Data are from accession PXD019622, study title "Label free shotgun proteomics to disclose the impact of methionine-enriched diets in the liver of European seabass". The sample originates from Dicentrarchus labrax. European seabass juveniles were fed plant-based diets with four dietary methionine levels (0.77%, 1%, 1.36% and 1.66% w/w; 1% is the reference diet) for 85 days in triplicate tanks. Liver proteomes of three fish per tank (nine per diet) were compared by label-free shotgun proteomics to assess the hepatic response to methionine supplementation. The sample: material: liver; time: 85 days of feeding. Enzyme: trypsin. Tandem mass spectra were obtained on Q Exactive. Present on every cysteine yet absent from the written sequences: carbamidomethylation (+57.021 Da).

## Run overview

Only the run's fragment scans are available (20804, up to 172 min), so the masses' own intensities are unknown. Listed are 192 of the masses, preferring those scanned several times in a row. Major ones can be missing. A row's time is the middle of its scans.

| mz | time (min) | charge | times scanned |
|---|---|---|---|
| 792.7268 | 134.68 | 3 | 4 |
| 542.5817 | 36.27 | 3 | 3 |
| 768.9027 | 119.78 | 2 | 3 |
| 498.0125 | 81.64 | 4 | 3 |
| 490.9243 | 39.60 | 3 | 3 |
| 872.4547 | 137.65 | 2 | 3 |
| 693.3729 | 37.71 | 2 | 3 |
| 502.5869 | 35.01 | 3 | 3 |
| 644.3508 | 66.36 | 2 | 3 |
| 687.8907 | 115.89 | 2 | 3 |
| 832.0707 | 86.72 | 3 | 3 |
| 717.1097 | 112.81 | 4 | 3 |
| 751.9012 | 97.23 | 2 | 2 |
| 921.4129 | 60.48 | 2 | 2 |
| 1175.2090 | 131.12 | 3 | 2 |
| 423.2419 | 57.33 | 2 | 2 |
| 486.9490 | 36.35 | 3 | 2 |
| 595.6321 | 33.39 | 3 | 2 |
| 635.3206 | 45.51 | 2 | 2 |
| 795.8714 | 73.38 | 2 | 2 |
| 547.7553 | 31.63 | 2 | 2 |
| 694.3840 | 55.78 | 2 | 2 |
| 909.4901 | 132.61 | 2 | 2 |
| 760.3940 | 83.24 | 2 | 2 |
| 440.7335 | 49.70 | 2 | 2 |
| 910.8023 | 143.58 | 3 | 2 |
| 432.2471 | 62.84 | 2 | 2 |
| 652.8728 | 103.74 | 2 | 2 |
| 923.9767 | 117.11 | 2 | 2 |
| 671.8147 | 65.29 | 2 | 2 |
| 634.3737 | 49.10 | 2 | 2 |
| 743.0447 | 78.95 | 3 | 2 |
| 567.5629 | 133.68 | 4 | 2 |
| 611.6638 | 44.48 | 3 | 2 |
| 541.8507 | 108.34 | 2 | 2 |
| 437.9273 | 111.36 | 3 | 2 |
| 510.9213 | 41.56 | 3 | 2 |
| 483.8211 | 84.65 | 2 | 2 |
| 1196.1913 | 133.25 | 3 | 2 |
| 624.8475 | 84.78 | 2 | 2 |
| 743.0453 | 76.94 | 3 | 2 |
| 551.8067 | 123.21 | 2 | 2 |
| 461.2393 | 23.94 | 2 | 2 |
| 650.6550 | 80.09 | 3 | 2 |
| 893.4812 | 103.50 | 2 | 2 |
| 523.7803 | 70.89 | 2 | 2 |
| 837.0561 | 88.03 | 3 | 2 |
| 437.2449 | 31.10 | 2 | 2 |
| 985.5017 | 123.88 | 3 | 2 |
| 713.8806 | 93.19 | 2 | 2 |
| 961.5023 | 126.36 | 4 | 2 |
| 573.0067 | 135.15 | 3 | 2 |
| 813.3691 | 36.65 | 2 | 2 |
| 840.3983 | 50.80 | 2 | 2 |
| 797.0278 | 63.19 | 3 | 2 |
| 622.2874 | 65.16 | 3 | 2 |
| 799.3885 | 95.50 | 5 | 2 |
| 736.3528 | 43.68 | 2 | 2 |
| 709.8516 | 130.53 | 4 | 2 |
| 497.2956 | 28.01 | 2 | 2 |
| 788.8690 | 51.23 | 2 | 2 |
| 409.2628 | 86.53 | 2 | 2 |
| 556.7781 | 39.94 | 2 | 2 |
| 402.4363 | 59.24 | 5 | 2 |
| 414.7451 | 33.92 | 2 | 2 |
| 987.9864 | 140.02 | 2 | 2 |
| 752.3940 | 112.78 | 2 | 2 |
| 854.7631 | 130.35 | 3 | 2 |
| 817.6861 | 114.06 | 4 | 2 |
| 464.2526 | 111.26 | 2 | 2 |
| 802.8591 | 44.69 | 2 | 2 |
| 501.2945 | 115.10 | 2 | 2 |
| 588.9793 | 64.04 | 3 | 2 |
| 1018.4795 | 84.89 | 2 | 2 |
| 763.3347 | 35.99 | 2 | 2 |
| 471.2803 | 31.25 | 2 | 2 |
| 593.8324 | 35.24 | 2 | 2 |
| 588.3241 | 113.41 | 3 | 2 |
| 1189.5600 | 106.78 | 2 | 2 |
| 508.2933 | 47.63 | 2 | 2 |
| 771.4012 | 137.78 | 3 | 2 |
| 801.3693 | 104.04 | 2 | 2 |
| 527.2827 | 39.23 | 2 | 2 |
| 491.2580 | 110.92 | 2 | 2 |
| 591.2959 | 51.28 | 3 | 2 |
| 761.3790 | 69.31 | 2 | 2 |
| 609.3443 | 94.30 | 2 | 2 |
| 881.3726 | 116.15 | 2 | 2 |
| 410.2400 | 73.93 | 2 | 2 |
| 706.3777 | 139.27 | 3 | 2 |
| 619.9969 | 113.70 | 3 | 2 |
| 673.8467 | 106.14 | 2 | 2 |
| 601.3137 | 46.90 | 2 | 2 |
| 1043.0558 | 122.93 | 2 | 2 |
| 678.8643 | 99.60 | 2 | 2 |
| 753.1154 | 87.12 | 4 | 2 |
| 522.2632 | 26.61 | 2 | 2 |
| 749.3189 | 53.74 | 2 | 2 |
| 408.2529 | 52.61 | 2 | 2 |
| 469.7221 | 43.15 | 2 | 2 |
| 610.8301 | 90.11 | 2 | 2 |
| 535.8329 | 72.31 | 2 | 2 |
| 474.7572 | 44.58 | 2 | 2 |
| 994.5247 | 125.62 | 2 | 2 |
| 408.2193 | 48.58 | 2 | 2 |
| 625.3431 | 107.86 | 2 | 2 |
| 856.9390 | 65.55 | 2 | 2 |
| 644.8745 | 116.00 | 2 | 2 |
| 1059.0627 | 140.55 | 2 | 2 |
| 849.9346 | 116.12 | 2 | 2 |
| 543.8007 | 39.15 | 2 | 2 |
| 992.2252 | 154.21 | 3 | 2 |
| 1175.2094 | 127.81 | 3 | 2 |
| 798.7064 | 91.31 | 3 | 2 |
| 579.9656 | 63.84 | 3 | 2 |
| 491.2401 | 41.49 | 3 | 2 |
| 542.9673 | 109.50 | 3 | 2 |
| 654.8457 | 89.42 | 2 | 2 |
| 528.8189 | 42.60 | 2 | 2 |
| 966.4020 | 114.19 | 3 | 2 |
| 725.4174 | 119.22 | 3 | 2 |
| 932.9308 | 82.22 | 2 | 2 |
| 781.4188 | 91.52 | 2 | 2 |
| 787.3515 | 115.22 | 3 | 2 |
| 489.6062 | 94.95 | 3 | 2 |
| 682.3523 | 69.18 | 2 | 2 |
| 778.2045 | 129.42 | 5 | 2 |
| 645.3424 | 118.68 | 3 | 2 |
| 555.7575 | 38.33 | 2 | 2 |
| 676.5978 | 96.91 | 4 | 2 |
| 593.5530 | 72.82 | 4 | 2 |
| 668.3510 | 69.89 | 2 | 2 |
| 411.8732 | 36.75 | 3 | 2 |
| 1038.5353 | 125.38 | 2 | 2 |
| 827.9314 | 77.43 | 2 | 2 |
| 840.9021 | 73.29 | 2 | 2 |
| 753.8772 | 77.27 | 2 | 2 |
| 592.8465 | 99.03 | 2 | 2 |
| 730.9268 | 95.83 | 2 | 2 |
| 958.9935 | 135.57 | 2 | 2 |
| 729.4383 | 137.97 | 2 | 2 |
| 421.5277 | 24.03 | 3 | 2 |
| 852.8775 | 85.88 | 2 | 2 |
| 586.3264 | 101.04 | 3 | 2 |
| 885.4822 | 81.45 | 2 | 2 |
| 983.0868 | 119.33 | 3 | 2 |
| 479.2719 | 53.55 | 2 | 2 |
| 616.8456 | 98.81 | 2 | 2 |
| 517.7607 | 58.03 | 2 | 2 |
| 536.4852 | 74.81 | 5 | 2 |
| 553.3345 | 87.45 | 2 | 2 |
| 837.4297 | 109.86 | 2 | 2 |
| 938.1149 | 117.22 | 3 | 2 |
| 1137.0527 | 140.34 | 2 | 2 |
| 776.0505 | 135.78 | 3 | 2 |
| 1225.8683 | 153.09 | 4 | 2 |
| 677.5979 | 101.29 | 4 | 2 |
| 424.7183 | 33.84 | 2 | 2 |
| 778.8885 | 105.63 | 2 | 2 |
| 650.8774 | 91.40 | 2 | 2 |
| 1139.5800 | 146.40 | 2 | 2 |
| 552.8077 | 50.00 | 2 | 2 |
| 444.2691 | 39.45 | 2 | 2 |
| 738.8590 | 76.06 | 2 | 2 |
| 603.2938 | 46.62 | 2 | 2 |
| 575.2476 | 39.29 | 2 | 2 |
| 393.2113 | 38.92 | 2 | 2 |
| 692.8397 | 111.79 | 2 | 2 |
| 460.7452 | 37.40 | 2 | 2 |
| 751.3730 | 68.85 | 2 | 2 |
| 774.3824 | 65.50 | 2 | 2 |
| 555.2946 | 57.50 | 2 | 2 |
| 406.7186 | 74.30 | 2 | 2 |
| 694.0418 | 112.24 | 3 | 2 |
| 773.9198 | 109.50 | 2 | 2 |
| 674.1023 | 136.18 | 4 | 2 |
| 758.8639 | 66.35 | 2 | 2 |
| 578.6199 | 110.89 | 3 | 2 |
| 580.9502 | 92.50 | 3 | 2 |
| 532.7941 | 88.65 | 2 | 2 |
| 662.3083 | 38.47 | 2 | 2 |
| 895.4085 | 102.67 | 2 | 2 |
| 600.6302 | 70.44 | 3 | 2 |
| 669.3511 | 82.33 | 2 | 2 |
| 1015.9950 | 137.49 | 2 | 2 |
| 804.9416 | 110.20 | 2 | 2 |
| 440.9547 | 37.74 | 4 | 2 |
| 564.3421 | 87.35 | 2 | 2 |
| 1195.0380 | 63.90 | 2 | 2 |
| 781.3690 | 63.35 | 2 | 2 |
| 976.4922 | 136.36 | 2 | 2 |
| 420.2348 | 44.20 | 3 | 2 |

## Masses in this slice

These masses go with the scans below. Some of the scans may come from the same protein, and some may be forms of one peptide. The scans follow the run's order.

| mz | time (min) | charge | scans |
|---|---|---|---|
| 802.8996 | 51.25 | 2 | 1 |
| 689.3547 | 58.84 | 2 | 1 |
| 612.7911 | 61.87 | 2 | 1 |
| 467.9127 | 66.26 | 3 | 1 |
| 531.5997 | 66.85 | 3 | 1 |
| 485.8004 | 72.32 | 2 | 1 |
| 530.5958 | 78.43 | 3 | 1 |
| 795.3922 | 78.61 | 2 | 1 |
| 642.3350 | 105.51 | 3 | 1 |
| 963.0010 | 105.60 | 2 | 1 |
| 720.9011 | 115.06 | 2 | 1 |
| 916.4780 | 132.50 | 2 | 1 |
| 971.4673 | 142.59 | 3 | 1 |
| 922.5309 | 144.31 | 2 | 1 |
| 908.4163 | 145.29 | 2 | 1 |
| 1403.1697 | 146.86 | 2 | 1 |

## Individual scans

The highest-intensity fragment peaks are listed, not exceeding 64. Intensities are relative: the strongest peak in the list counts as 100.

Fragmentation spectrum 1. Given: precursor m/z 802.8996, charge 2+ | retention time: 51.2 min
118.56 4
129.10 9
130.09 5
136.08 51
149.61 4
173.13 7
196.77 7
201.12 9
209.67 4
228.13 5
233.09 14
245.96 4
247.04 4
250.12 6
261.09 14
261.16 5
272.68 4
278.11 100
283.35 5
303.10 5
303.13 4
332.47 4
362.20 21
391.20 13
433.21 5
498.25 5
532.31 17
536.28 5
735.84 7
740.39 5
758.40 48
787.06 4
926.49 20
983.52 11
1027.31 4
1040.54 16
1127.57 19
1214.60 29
Ranking: unknown

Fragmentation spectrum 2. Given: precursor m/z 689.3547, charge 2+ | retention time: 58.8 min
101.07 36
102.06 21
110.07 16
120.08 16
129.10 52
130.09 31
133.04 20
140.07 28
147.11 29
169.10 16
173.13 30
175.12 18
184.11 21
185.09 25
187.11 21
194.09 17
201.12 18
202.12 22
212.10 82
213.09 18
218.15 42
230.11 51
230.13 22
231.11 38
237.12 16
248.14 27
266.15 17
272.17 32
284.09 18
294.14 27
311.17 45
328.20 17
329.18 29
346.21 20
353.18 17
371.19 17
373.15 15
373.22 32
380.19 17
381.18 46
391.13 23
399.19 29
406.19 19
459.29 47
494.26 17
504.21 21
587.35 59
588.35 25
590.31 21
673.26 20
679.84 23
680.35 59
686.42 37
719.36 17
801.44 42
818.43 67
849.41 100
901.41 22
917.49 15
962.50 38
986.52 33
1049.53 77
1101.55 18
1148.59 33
Ranking:
1. QTVSLCTELQAK [near certain]
Peak labels:
147.11	y1
218.15	y2
346.21	y3
459.29	y4
849.41	y7
962.50	y8
1049.53	y9
1148.59	y10
230.11	b2
329.18	b3
129.10	y1-H2O
130.09	y1-NH3
201.12	y2-NH3
328.20	y3-H2O
212.10	b2-H2O
213.09	b2-NH3
311.17	b3-H2O
399.19	b4-NH3
901.41	b8-H2O
101.07	a1
202.12	a2
680.35	parent-H2O(2+)
169.10	internal VS-H2O
187.11	internal VS
353.18	internal ELQ-H2O
371.19	internal ELQ
391.13	internal CTE
504.21	internal LCTE
102.06	immonium E
133.04	immonium C(cam)

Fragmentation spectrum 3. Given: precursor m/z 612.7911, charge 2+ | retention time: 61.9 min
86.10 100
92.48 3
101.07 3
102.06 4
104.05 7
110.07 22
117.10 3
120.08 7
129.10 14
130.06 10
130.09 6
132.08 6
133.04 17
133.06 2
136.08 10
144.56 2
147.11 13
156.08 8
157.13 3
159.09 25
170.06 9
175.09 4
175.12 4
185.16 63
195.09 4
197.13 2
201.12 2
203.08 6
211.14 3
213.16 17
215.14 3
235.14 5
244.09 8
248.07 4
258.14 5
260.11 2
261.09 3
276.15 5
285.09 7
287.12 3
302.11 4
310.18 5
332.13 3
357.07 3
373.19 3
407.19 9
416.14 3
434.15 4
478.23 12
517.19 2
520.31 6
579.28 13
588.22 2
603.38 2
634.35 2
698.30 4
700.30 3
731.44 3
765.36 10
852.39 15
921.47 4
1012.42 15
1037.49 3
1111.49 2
Ranking:
1. IVCSWTAMEK [near certain]
Peak labels:
147.11	y1
276.15	y2
407.19	y3
478.23	y4
579.28	y5
765.36	y6
852.39	y7
1012.42	y8
1111.49	y9
213.16	b2
373.19	b3
129.10	y1-H2O
130.09	y1-NH3
258.14	y2-H2O
185.16	a2
175.09	internal AM-CO
203.08	internal AM
248.07	internal CS
260.11	internal VC
261.09	internal ME
332.13	internal AME
416.14	internal CSW-H2O
434.15	internal CSW
86.10	immonium L/I
102.06	immonium E
104.05	immonium M
133.04	immonium C(cam)
159.09	immonium W

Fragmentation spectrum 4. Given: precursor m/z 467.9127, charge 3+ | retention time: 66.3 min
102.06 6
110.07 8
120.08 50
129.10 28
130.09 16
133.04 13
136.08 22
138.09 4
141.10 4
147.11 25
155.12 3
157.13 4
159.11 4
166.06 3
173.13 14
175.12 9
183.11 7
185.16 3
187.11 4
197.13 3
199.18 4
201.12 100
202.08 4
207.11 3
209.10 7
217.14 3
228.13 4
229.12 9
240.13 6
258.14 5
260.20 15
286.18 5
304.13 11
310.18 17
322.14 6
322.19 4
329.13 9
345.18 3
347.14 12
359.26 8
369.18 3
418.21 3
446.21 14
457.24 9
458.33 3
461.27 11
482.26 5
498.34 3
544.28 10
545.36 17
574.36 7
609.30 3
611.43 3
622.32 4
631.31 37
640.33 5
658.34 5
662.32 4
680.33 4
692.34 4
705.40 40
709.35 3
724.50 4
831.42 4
Ranking:
1. EKELASISSFYK [near certain]
Peak labels:
147.11	y1
310.18	y2
457.24	y3
544.28	y4
631.31	y5
831.42	y7
258.14	b2
658.34	b6
129.10	y1-H2O
130.09	y1-NH3
240.13	b2-H2O
369.18	b3-H2O
482.26	b4-H2O
640.33	b6-H2O
102.06	a1
304.13	internal SSF-H2O
322.14	internal SSF
120.08	immonium F
136.08	immonium Y
Looks chimeric with: DLCSVVIK, 2+, precursor 467.26. Ions: b2 229.12, y2 260.20, y3 359.26, y4 458.33, y5 545.36, y6 705.40

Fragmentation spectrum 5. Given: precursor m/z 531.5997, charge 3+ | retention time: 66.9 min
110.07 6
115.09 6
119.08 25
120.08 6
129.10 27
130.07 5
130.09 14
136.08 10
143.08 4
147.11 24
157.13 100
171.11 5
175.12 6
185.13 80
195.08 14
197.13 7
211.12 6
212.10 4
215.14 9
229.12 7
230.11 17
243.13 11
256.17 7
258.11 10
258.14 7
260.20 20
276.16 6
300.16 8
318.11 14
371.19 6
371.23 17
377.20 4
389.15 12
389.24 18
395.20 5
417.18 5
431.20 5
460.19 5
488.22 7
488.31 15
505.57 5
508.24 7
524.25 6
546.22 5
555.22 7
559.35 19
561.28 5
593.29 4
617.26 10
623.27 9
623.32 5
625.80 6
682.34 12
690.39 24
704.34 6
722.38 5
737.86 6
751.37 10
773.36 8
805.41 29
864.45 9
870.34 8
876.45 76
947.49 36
Ranking:
1. TQLEEQLKDMTEK [near certain]
Peak labels:
147.11	y1
276.16	y2
377.20	y3
508.24	y4
623.27	y5
751.37	y6
864.45	y7
561.28	y9(2+)
625.80	y10(2+)
682.34	y11(2+)
230.11	b2
129.10	y1-H2O
130.09	y1-NH3
258.14	y2-H2O
737.86	y12-NH3(2+)
212.10	b2-H2O

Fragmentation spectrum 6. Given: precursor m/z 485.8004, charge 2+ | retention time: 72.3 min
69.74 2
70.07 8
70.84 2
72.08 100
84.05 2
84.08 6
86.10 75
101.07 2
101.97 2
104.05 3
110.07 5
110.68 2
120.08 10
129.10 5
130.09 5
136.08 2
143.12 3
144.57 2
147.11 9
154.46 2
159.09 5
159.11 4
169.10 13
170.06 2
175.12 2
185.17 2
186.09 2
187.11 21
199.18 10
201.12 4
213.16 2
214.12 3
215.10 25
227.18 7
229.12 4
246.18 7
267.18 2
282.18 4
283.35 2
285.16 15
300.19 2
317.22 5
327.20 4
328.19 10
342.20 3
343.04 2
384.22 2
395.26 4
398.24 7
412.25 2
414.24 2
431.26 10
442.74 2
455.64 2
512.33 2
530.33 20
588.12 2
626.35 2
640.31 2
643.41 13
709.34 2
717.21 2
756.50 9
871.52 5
Ranking:
1. VDLLVNAVK [near certain]
Peak labels:
147.11	y1
246.18	y2
317.22	y3
431.26	y4
530.33	y5
643.41	y6
756.50	y7
871.52	y8
215.10	b2
328.19	b3
129.10	y1-H2O
130.09	y1-NH3
414.24	y4-NH3
187.11	a2
300.19	a3
185.17	internal LV-CO
186.09	internal NA
199.18	internal LL-CO
201.12	internal DL-CO
213.16	internal LV
214.12	internal VN
227.18	internal LL
229.12	internal DL
285.16	internal VNA
327.20	internal LVN
342.20	internal DLL
384.22	internal VNAV
398.24	internal LVNA
72.08	immonium V
84.08	immonium K-NH3
86.10	immonium L/I

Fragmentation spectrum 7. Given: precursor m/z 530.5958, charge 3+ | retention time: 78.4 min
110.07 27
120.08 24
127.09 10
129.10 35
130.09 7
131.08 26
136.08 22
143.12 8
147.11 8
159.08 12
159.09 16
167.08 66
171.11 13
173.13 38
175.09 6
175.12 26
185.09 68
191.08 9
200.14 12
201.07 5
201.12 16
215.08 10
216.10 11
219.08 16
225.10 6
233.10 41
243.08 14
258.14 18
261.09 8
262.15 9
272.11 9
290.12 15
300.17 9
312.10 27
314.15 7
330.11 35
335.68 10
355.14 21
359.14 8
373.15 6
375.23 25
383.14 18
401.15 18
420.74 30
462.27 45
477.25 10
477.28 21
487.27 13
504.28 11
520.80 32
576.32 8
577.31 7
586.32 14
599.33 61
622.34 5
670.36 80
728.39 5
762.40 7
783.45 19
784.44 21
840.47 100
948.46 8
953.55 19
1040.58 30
Ranking:
1. EMSAMSLGLAHSLSR [near certain]
Peak labels:
175.12	y1
262.15	y2
375.23	y3
462.27	y4
599.33	y5
300.17	y5(2+)
670.36	y6
335.68	y6(2+)
783.45	y7
840.47	y8
420.74	y8(2+)
953.55	y9
477.28	y9(2+)
1040.58	y10
520.80	y10(2+)
586.32	y11(2+)
261.09	b2
577.31	y11-H2O(2+)
243.08	b2-H2O
330.11	b3-H2O
401.15	b4-H2O
233.10	a2
131.08	internal SA-CO
143.12	internal LG-CO
159.08	internal SA
171.11	internal LG
173.13	internal SL-CO
191.08	internal MS-CO
201.07	internal MS-H2O
201.12	internal SL
219.08	internal MS
225.10	internal HS
258.14	internal SLG
272.11	internal MSA-H2O
290.12	internal MSA
110.07	immonium H

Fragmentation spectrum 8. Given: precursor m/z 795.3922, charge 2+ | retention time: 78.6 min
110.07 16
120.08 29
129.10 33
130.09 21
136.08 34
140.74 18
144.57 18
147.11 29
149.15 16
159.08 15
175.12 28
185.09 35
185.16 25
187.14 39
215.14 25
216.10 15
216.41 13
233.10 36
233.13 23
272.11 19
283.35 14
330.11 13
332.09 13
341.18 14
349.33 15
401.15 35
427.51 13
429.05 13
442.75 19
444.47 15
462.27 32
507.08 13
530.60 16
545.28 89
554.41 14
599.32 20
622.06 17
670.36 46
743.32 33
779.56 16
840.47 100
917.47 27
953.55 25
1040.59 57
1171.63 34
Same neutral mass as scan 7, in a different charge state and at about the same time. Shared peaks include that scan's y1, y4, y5, y6, y8, y9 and y10.
Ranking:
1. EMSAMSLGLAHSLSR [near certain]
Peak labels:
175.12	y1
462.27	y4
599.32	y5
670.36	y6
840.47	y8
953.55	y9
1040.59	y10
1171.63	y11
330.11	b3-H2O
401.15	b4-H2O
233.10	a2
110.07	immonium H

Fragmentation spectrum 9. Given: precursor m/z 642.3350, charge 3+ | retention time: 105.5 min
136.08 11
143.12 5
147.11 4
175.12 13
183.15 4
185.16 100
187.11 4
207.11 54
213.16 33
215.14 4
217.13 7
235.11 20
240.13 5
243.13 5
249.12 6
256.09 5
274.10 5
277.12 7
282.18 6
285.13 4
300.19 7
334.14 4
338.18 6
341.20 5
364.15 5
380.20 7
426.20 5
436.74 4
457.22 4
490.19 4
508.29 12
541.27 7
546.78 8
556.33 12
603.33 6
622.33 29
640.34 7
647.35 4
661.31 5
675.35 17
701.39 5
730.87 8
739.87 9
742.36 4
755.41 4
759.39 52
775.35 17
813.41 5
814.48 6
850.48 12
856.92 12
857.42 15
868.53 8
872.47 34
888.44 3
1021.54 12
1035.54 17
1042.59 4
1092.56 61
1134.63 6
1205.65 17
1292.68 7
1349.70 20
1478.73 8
Ranking:
1. LVSFEGSLGYLHNGLYR [near certain]
Peak labels:
175.12	y1
338.18	y2
508.29	y4
622.33	y5
759.39	y6
380.20	y6(2+)
872.47	y7
436.74	y7(2+)
1035.54	y8
1092.56	y9
546.78	y9(2+)
1205.65	y10
603.33	y10(2+)
1292.68	y11
1349.70	y12
675.35	y12(2+)
1478.73	y13
739.87	y13(2+)
813.41	y14(2+)
856.92	y15(2+)
213.16	b2
300.19	b3
742.36	y6-NH3
730.87	y13-H2O(2+)
282.18	b3-H2O
185.16	a2
187.11	internal VS
207.11	internal SF-CO
235.11	internal SF
249.12	internal FE-CO
256.09	internal EGS-H2O
274.10	internal EGS
277.12	internal FE
334.14	internal FEG
364.15	internal SFE
136.08	immonium Y
857.42	y15(2+) iso1

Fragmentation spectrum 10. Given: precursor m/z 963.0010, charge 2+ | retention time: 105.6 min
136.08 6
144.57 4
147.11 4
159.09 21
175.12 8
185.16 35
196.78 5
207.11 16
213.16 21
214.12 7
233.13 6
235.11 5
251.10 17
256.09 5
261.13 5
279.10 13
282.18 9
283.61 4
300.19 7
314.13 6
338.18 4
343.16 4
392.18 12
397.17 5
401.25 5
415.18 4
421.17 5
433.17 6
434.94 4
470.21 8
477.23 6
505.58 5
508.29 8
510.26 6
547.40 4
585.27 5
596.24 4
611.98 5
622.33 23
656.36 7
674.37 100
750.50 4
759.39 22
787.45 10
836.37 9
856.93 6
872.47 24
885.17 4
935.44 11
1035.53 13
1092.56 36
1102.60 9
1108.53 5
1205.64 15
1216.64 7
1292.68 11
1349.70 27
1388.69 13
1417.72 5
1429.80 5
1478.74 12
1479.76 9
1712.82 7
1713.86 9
The same neutral mass as scan 9, in a different charge state and at about the same time. Shared peaks include scan 9's y7, y8, y9, y10, y11, y12, y13 and y15(2+).
Ranking:
1. LVSFEGSLGYLHNGLYR [near certain]
Peak labels:
175.12	y1
338.18	y2
508.29	y4
622.33	y5
759.39	y6
872.47	y7
1035.53	y8
1092.56	y9
1205.64	y10
1292.68	y11
1349.70	y12
1478.74	y13
856.93	y15(2+)
213.16	b2
300.19	b3
1417.72	b13
282.18	b3-H2O
185.16	a2
207.11	internal SF-CO
235.11	internal SF
421.17	internal SFEG
136.08	immonium Y

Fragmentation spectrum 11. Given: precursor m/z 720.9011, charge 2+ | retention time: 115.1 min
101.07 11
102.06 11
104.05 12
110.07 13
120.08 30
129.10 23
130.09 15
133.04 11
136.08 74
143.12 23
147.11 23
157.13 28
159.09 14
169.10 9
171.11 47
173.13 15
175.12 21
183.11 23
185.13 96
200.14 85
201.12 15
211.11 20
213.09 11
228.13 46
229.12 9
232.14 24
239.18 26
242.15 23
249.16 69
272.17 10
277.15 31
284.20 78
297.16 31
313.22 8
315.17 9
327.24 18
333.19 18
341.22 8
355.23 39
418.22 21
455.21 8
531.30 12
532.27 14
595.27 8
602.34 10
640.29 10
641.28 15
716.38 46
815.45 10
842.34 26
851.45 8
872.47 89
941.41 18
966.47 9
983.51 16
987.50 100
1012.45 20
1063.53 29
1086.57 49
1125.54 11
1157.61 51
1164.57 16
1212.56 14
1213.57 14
Ranking:
1. LAVAVDGVNALWGR [near certain]
Peak labels:
175.12	y1
232.14	y2
418.22	y3
531.30	y4
602.34	y5
716.38	y6
815.45	y7
872.47	y8
987.50	y9
1086.57	y10
1157.61	y11
185.13	b2
284.20	b3
355.23	b4
157.13	a2
327.24	a4
143.12	internal AV-CO
171.11	internal AV
242.15	internal AVA
341.22	internal AVAV
159.09	immonium W
Looks chimeric with: YITPDELADLYK, 2+, precursor 720.87. Ions: y1 147.11, b2 277.15, y7 851.45, y8 966.47, y9 1063.53, y10 1164.57

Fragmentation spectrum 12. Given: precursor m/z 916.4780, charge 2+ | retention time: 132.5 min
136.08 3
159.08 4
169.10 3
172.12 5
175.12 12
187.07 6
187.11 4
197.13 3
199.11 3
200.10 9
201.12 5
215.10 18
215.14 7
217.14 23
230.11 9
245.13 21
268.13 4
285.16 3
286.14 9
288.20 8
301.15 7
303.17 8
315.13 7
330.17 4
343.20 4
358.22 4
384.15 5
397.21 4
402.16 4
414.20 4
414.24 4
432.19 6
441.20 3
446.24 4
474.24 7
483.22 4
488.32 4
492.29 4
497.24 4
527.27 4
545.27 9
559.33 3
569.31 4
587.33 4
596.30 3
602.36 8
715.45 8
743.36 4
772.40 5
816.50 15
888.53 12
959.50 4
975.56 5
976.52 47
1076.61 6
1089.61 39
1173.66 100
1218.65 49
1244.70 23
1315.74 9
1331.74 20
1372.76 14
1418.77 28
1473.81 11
Ranking:
1. VDAQSLEICTLNSIIR [very likely]
Peak labels:
175.12	y1
288.20	y2
488.32	y4
602.36	y5
715.45	y6
816.50	y7
976.52	y8
1089.61	y9
1218.65	y10
1331.74	y11
1418.77	y12
215.10	b2
286.14	b3
414.20	b4
743.36	b7
959.50	y8-NH3
268.13	b3-H2O
483.22	b5-H2O
596.30	b6-H2O
187.11	a2
159.08	internal DA-CO
187.07	internal DA
197.13	internal TL-H2O
200.10	internal AQ
201.12	internal SL
215.14	internal TL
315.13	internal DAQ
330.17	internal SLE
402.16	internal DAQS

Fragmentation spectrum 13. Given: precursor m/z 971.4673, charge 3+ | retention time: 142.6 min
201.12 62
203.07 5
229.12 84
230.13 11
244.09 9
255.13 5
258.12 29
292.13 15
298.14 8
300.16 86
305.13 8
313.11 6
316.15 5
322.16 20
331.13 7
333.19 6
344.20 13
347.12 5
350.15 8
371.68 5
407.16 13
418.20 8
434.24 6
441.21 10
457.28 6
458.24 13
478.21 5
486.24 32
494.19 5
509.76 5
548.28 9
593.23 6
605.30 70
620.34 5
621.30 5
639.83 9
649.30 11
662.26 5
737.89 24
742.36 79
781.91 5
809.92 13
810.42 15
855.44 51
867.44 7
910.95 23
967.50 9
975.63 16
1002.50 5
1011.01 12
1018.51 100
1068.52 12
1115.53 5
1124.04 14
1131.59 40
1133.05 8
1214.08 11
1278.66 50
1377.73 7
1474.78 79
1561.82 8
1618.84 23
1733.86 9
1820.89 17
Ranking:
1. DLAWYQDSLSDGSPVFIYLHGNTGTR [near certain]
Peak labels:
333.19	y3
434.24	y4
548.28	y5
605.30	y6
742.36	y7
371.68	y7(2+)
855.44	y8
1018.51	y9
509.76	y9(2+)
1131.59	y10
1278.66	y11
639.83	y11(2+)
1377.73	y12
1474.78	y13
737.89	y13(2+)
1561.82	y14
1618.84	y15
809.92	y15(2+)
1733.86	y16
867.44	y16(2+)
1820.89	y17
910.95	y17(2+)
967.50	y18(2+)
1011.01	y19(2+)
1068.52	y20(2+)
1214.08	y22(2+)
229.12	b2
300.16	b3
486.24	b4
649.30	b5
1002.50	y19-NH3(2+)
1124.04	y21-NH3(2+)
201.12	a2
458.24	a4
621.30	a5
203.07	internal DS
230.13	internal AW-CO
244.09	internal QD
258.12	internal AW
292.13	internal YQ
298.14	internal DSL-H2O
313.11	internal QDS-H2O
316.15	internal DSL
322.16	internal WY-CO
331.13	internal QDS
344.20	internal PVF
347.12	internal SDGS
350.15	internal WY
407.16	internal YQD
457.28	internal PVFI
478.21	internal WYQ
494.19	internal YQDS
593.23	internal WYQD
620.34	internal PVFIY
810.42	y15(2+) iso1

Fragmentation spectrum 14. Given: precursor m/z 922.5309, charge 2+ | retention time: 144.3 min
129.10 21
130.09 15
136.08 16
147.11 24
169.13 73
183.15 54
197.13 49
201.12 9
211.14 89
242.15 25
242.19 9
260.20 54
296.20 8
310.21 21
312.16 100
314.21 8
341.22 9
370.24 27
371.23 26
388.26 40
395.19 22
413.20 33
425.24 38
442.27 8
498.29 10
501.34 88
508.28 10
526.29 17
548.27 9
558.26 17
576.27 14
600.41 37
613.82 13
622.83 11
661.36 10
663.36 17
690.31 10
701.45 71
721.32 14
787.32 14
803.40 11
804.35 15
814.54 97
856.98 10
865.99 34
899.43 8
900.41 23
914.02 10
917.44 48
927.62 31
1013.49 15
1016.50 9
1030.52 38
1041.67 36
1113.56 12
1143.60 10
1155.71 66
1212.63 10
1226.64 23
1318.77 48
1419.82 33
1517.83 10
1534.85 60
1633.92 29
Ranking:
1. IPVDTYNNILTVLQLK [near certain]
Peak labels:
147.11	y1
260.20	y2
388.26	y3
501.34	y4
600.41	y5
701.45	y6
814.54	y7
927.62	y8
1041.67	y9
1155.71	y10
1318.77	y11
1419.82	y12
1534.85	y13
1633.92	y14
865.99	y15(2+)
211.14	b2
310.21	b3
425.24	b4
526.29	b5
803.40	b7
917.44	b8
1030.52	b9
1143.60	b10
129.10	y1-H2O
130.09	y1-NH3
242.19	y2-H2O
370.24	y3-H2O
371.23	y3-NH3
1517.83	y13-NH3
856.98	y15-H2O(2+)
508.28	b5-H2O
899.43	b8-H2O
900.41	b8-NH3
1013.49	b9-NH3
1226.64	b11-H2O
183.15	a2
498.29	a5
914.02	parent-NH3(2+)
169.13	internal PV-CO
197.13	internal PV
201.12	internal TV
242.15	internal LQ
296.20	internal LTV-H2O
312.16	internal PVD
314.21	internal LTV
341.22	internal NIL
413.20	internal PVDT
442.27	internal NILT
576.27	internal PVDTY
690.31	internal PVDTYN
136.08	immonium Y

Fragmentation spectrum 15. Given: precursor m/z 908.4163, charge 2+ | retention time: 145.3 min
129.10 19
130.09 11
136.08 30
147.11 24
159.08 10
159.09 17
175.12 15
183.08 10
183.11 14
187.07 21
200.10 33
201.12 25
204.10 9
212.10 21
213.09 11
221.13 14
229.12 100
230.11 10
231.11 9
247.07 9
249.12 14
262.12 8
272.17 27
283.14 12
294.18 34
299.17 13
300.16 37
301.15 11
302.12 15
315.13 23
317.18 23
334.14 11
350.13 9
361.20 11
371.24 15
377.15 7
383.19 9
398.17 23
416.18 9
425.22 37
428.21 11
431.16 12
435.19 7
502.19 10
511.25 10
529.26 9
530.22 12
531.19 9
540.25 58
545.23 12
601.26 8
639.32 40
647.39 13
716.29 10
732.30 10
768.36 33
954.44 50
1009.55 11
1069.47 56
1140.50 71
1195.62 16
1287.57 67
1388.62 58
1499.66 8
Ranking:
1. IDAQTFADWEVDMFK [near certain]
Peak labels:
147.11	y1
294.18	y2
425.22	y3
540.25	y4
639.32	y5
768.36	y6
954.44	y7
1069.47	y8
1140.50	y9
1287.57	y10
1388.62	y11
229.12	b2
300.16	b3
428.21	b4
529.26	b5
129.10	y1-H2O
130.09	y1-NH3
1499.66	y12-NH3
511.25	b5-H2O
201.12	a2
159.08	internal DA-CO
187.07	internal DA
200.10	internal AQ
212.10	internal QT-H2O
221.13	internal TF-CO
230.11	internal QT
231.11	internal TF-H2O
247.07	internal DM
249.12	internal TF
283.14	internal AQT-H2O
301.15	internal AQT
302.12	internal DW
315.13	internal DAQ
334.14	internal FAD
416.18	internal DAQT
431.16	internal DWE
435.19	internal TFAD
502.19	internal ADWE
530.22	internal DWEV
159.09	immonium W

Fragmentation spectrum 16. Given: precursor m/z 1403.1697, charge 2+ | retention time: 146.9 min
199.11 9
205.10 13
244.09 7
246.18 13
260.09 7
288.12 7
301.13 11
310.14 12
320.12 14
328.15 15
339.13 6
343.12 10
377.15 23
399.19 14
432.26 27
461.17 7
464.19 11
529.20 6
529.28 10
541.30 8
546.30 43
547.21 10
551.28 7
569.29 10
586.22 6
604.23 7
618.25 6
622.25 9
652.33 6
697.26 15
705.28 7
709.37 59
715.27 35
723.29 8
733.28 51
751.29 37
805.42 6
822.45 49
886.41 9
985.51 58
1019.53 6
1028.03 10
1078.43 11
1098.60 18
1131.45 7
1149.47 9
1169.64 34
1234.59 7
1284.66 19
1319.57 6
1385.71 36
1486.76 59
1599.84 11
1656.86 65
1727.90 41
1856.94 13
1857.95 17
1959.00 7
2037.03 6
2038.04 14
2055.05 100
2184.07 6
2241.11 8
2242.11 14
Ranking:
1. GFGDSTGEPTEAGLTTDALYLYNWVK [near certain]
Peak labels:
246.18	y2
432.26	y3
546.30	y4
709.37	y5
822.45	y6
985.51	y7
1098.60	y8
1169.64	y9
1284.66	y10
1385.71	y11
1486.76	y12
1599.84	y13
1656.86	y14
1727.90	y15
1856.94	y16
2055.05	y18
1028.03	y18(2+)
2184.07	y19
2241.11	y20
205.10	b2
377.15	b4
622.25	b7
751.29	b8
1078.43	b11
1149.47	b12
1319.57	b14
529.28	y4-NH3
805.42	y6-NH3
2037.03	y18-H2O
604.23	b7-H2O
733.28	b8-H2O
1131.45	b12-H2O
723.29	a8
199.11	internal PT
260.09	internal GDS
288.12	internal TGE
301.13	internal NW
310.14	internal EPT-H2O
320.12	internal FGD
328.15	internal EPT
399.19	internal PTEA
569.29	internal PTEAGL
1857.95	y16 iso1
2038.04	y18-H2O iso1
2242.11	y20 iso1

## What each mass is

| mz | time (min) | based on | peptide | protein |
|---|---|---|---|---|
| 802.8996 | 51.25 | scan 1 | not assigned | - |
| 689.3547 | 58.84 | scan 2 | QTVSLCTELQAK | Coiled-coil-helix-coiled-coil-helix domain containing 6b (A0A8C4DQD6) |
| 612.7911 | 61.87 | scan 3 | IVCSWTAMEK | phyh |
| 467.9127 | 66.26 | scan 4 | EKELASISSFYK | Coiled-coil-helix-coiled-coil-helix domain containing 6b (A0A8C4DQD6) |
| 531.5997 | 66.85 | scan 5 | TQLEEQLKDMTEK | grpel1 |
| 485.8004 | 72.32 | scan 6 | VDLLVNAVK | Carnitine O-acetyltransferase a (A0A8C4F0H7) |
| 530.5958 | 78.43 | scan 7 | EMSAMSLGLAHSLSR | nop58 |
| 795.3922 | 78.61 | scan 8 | EMSAMSLGLAHSLSR | nop58 |
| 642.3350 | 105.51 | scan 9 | LVSFEGSLGYLHNGLYR | si:ch211-117n7.7 |
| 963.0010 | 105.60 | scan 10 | LVSFEGSLGYLHNGLYR | si:ch211-117n7.7 |
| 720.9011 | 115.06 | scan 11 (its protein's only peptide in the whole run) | LAVAVDGVNALWGR | dap3 (rests on one peptide) |
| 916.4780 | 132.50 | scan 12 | VDAQSLEICTLNSIIR | calcoco2 |
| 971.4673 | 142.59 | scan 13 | DLAWYQDSLSDGSPVFIYLHGNTGTR | si:ch211-117n7.7 |
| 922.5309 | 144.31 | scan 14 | IPVDTYNNILTVLQLK | vps35 |
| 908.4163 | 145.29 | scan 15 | IDAQTFADWEVDMFK | Alpha-galactosidase (A0A8C4EKG7) |
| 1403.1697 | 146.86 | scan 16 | GFGDSTGEPTEAGLTTDALYLYNWVK | si:ch211-117n7.7 |

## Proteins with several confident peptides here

- Scans 2 and 4: 2 peptides of Coiled-coil-helix-coiled-coil-helix domain containing 6b (A0A8C4DQD6). These scans cover residues 139-150 and 186-197 of its 242 residues.
- Scans 9, 10, 13 and 16: 3 peptides of Si:ch211-117n7.6 (si:ch211-117n7.7, A0A8P4KLV3). These scans cover residues 105-130, 156-181 and 308-324 of its 339 residues.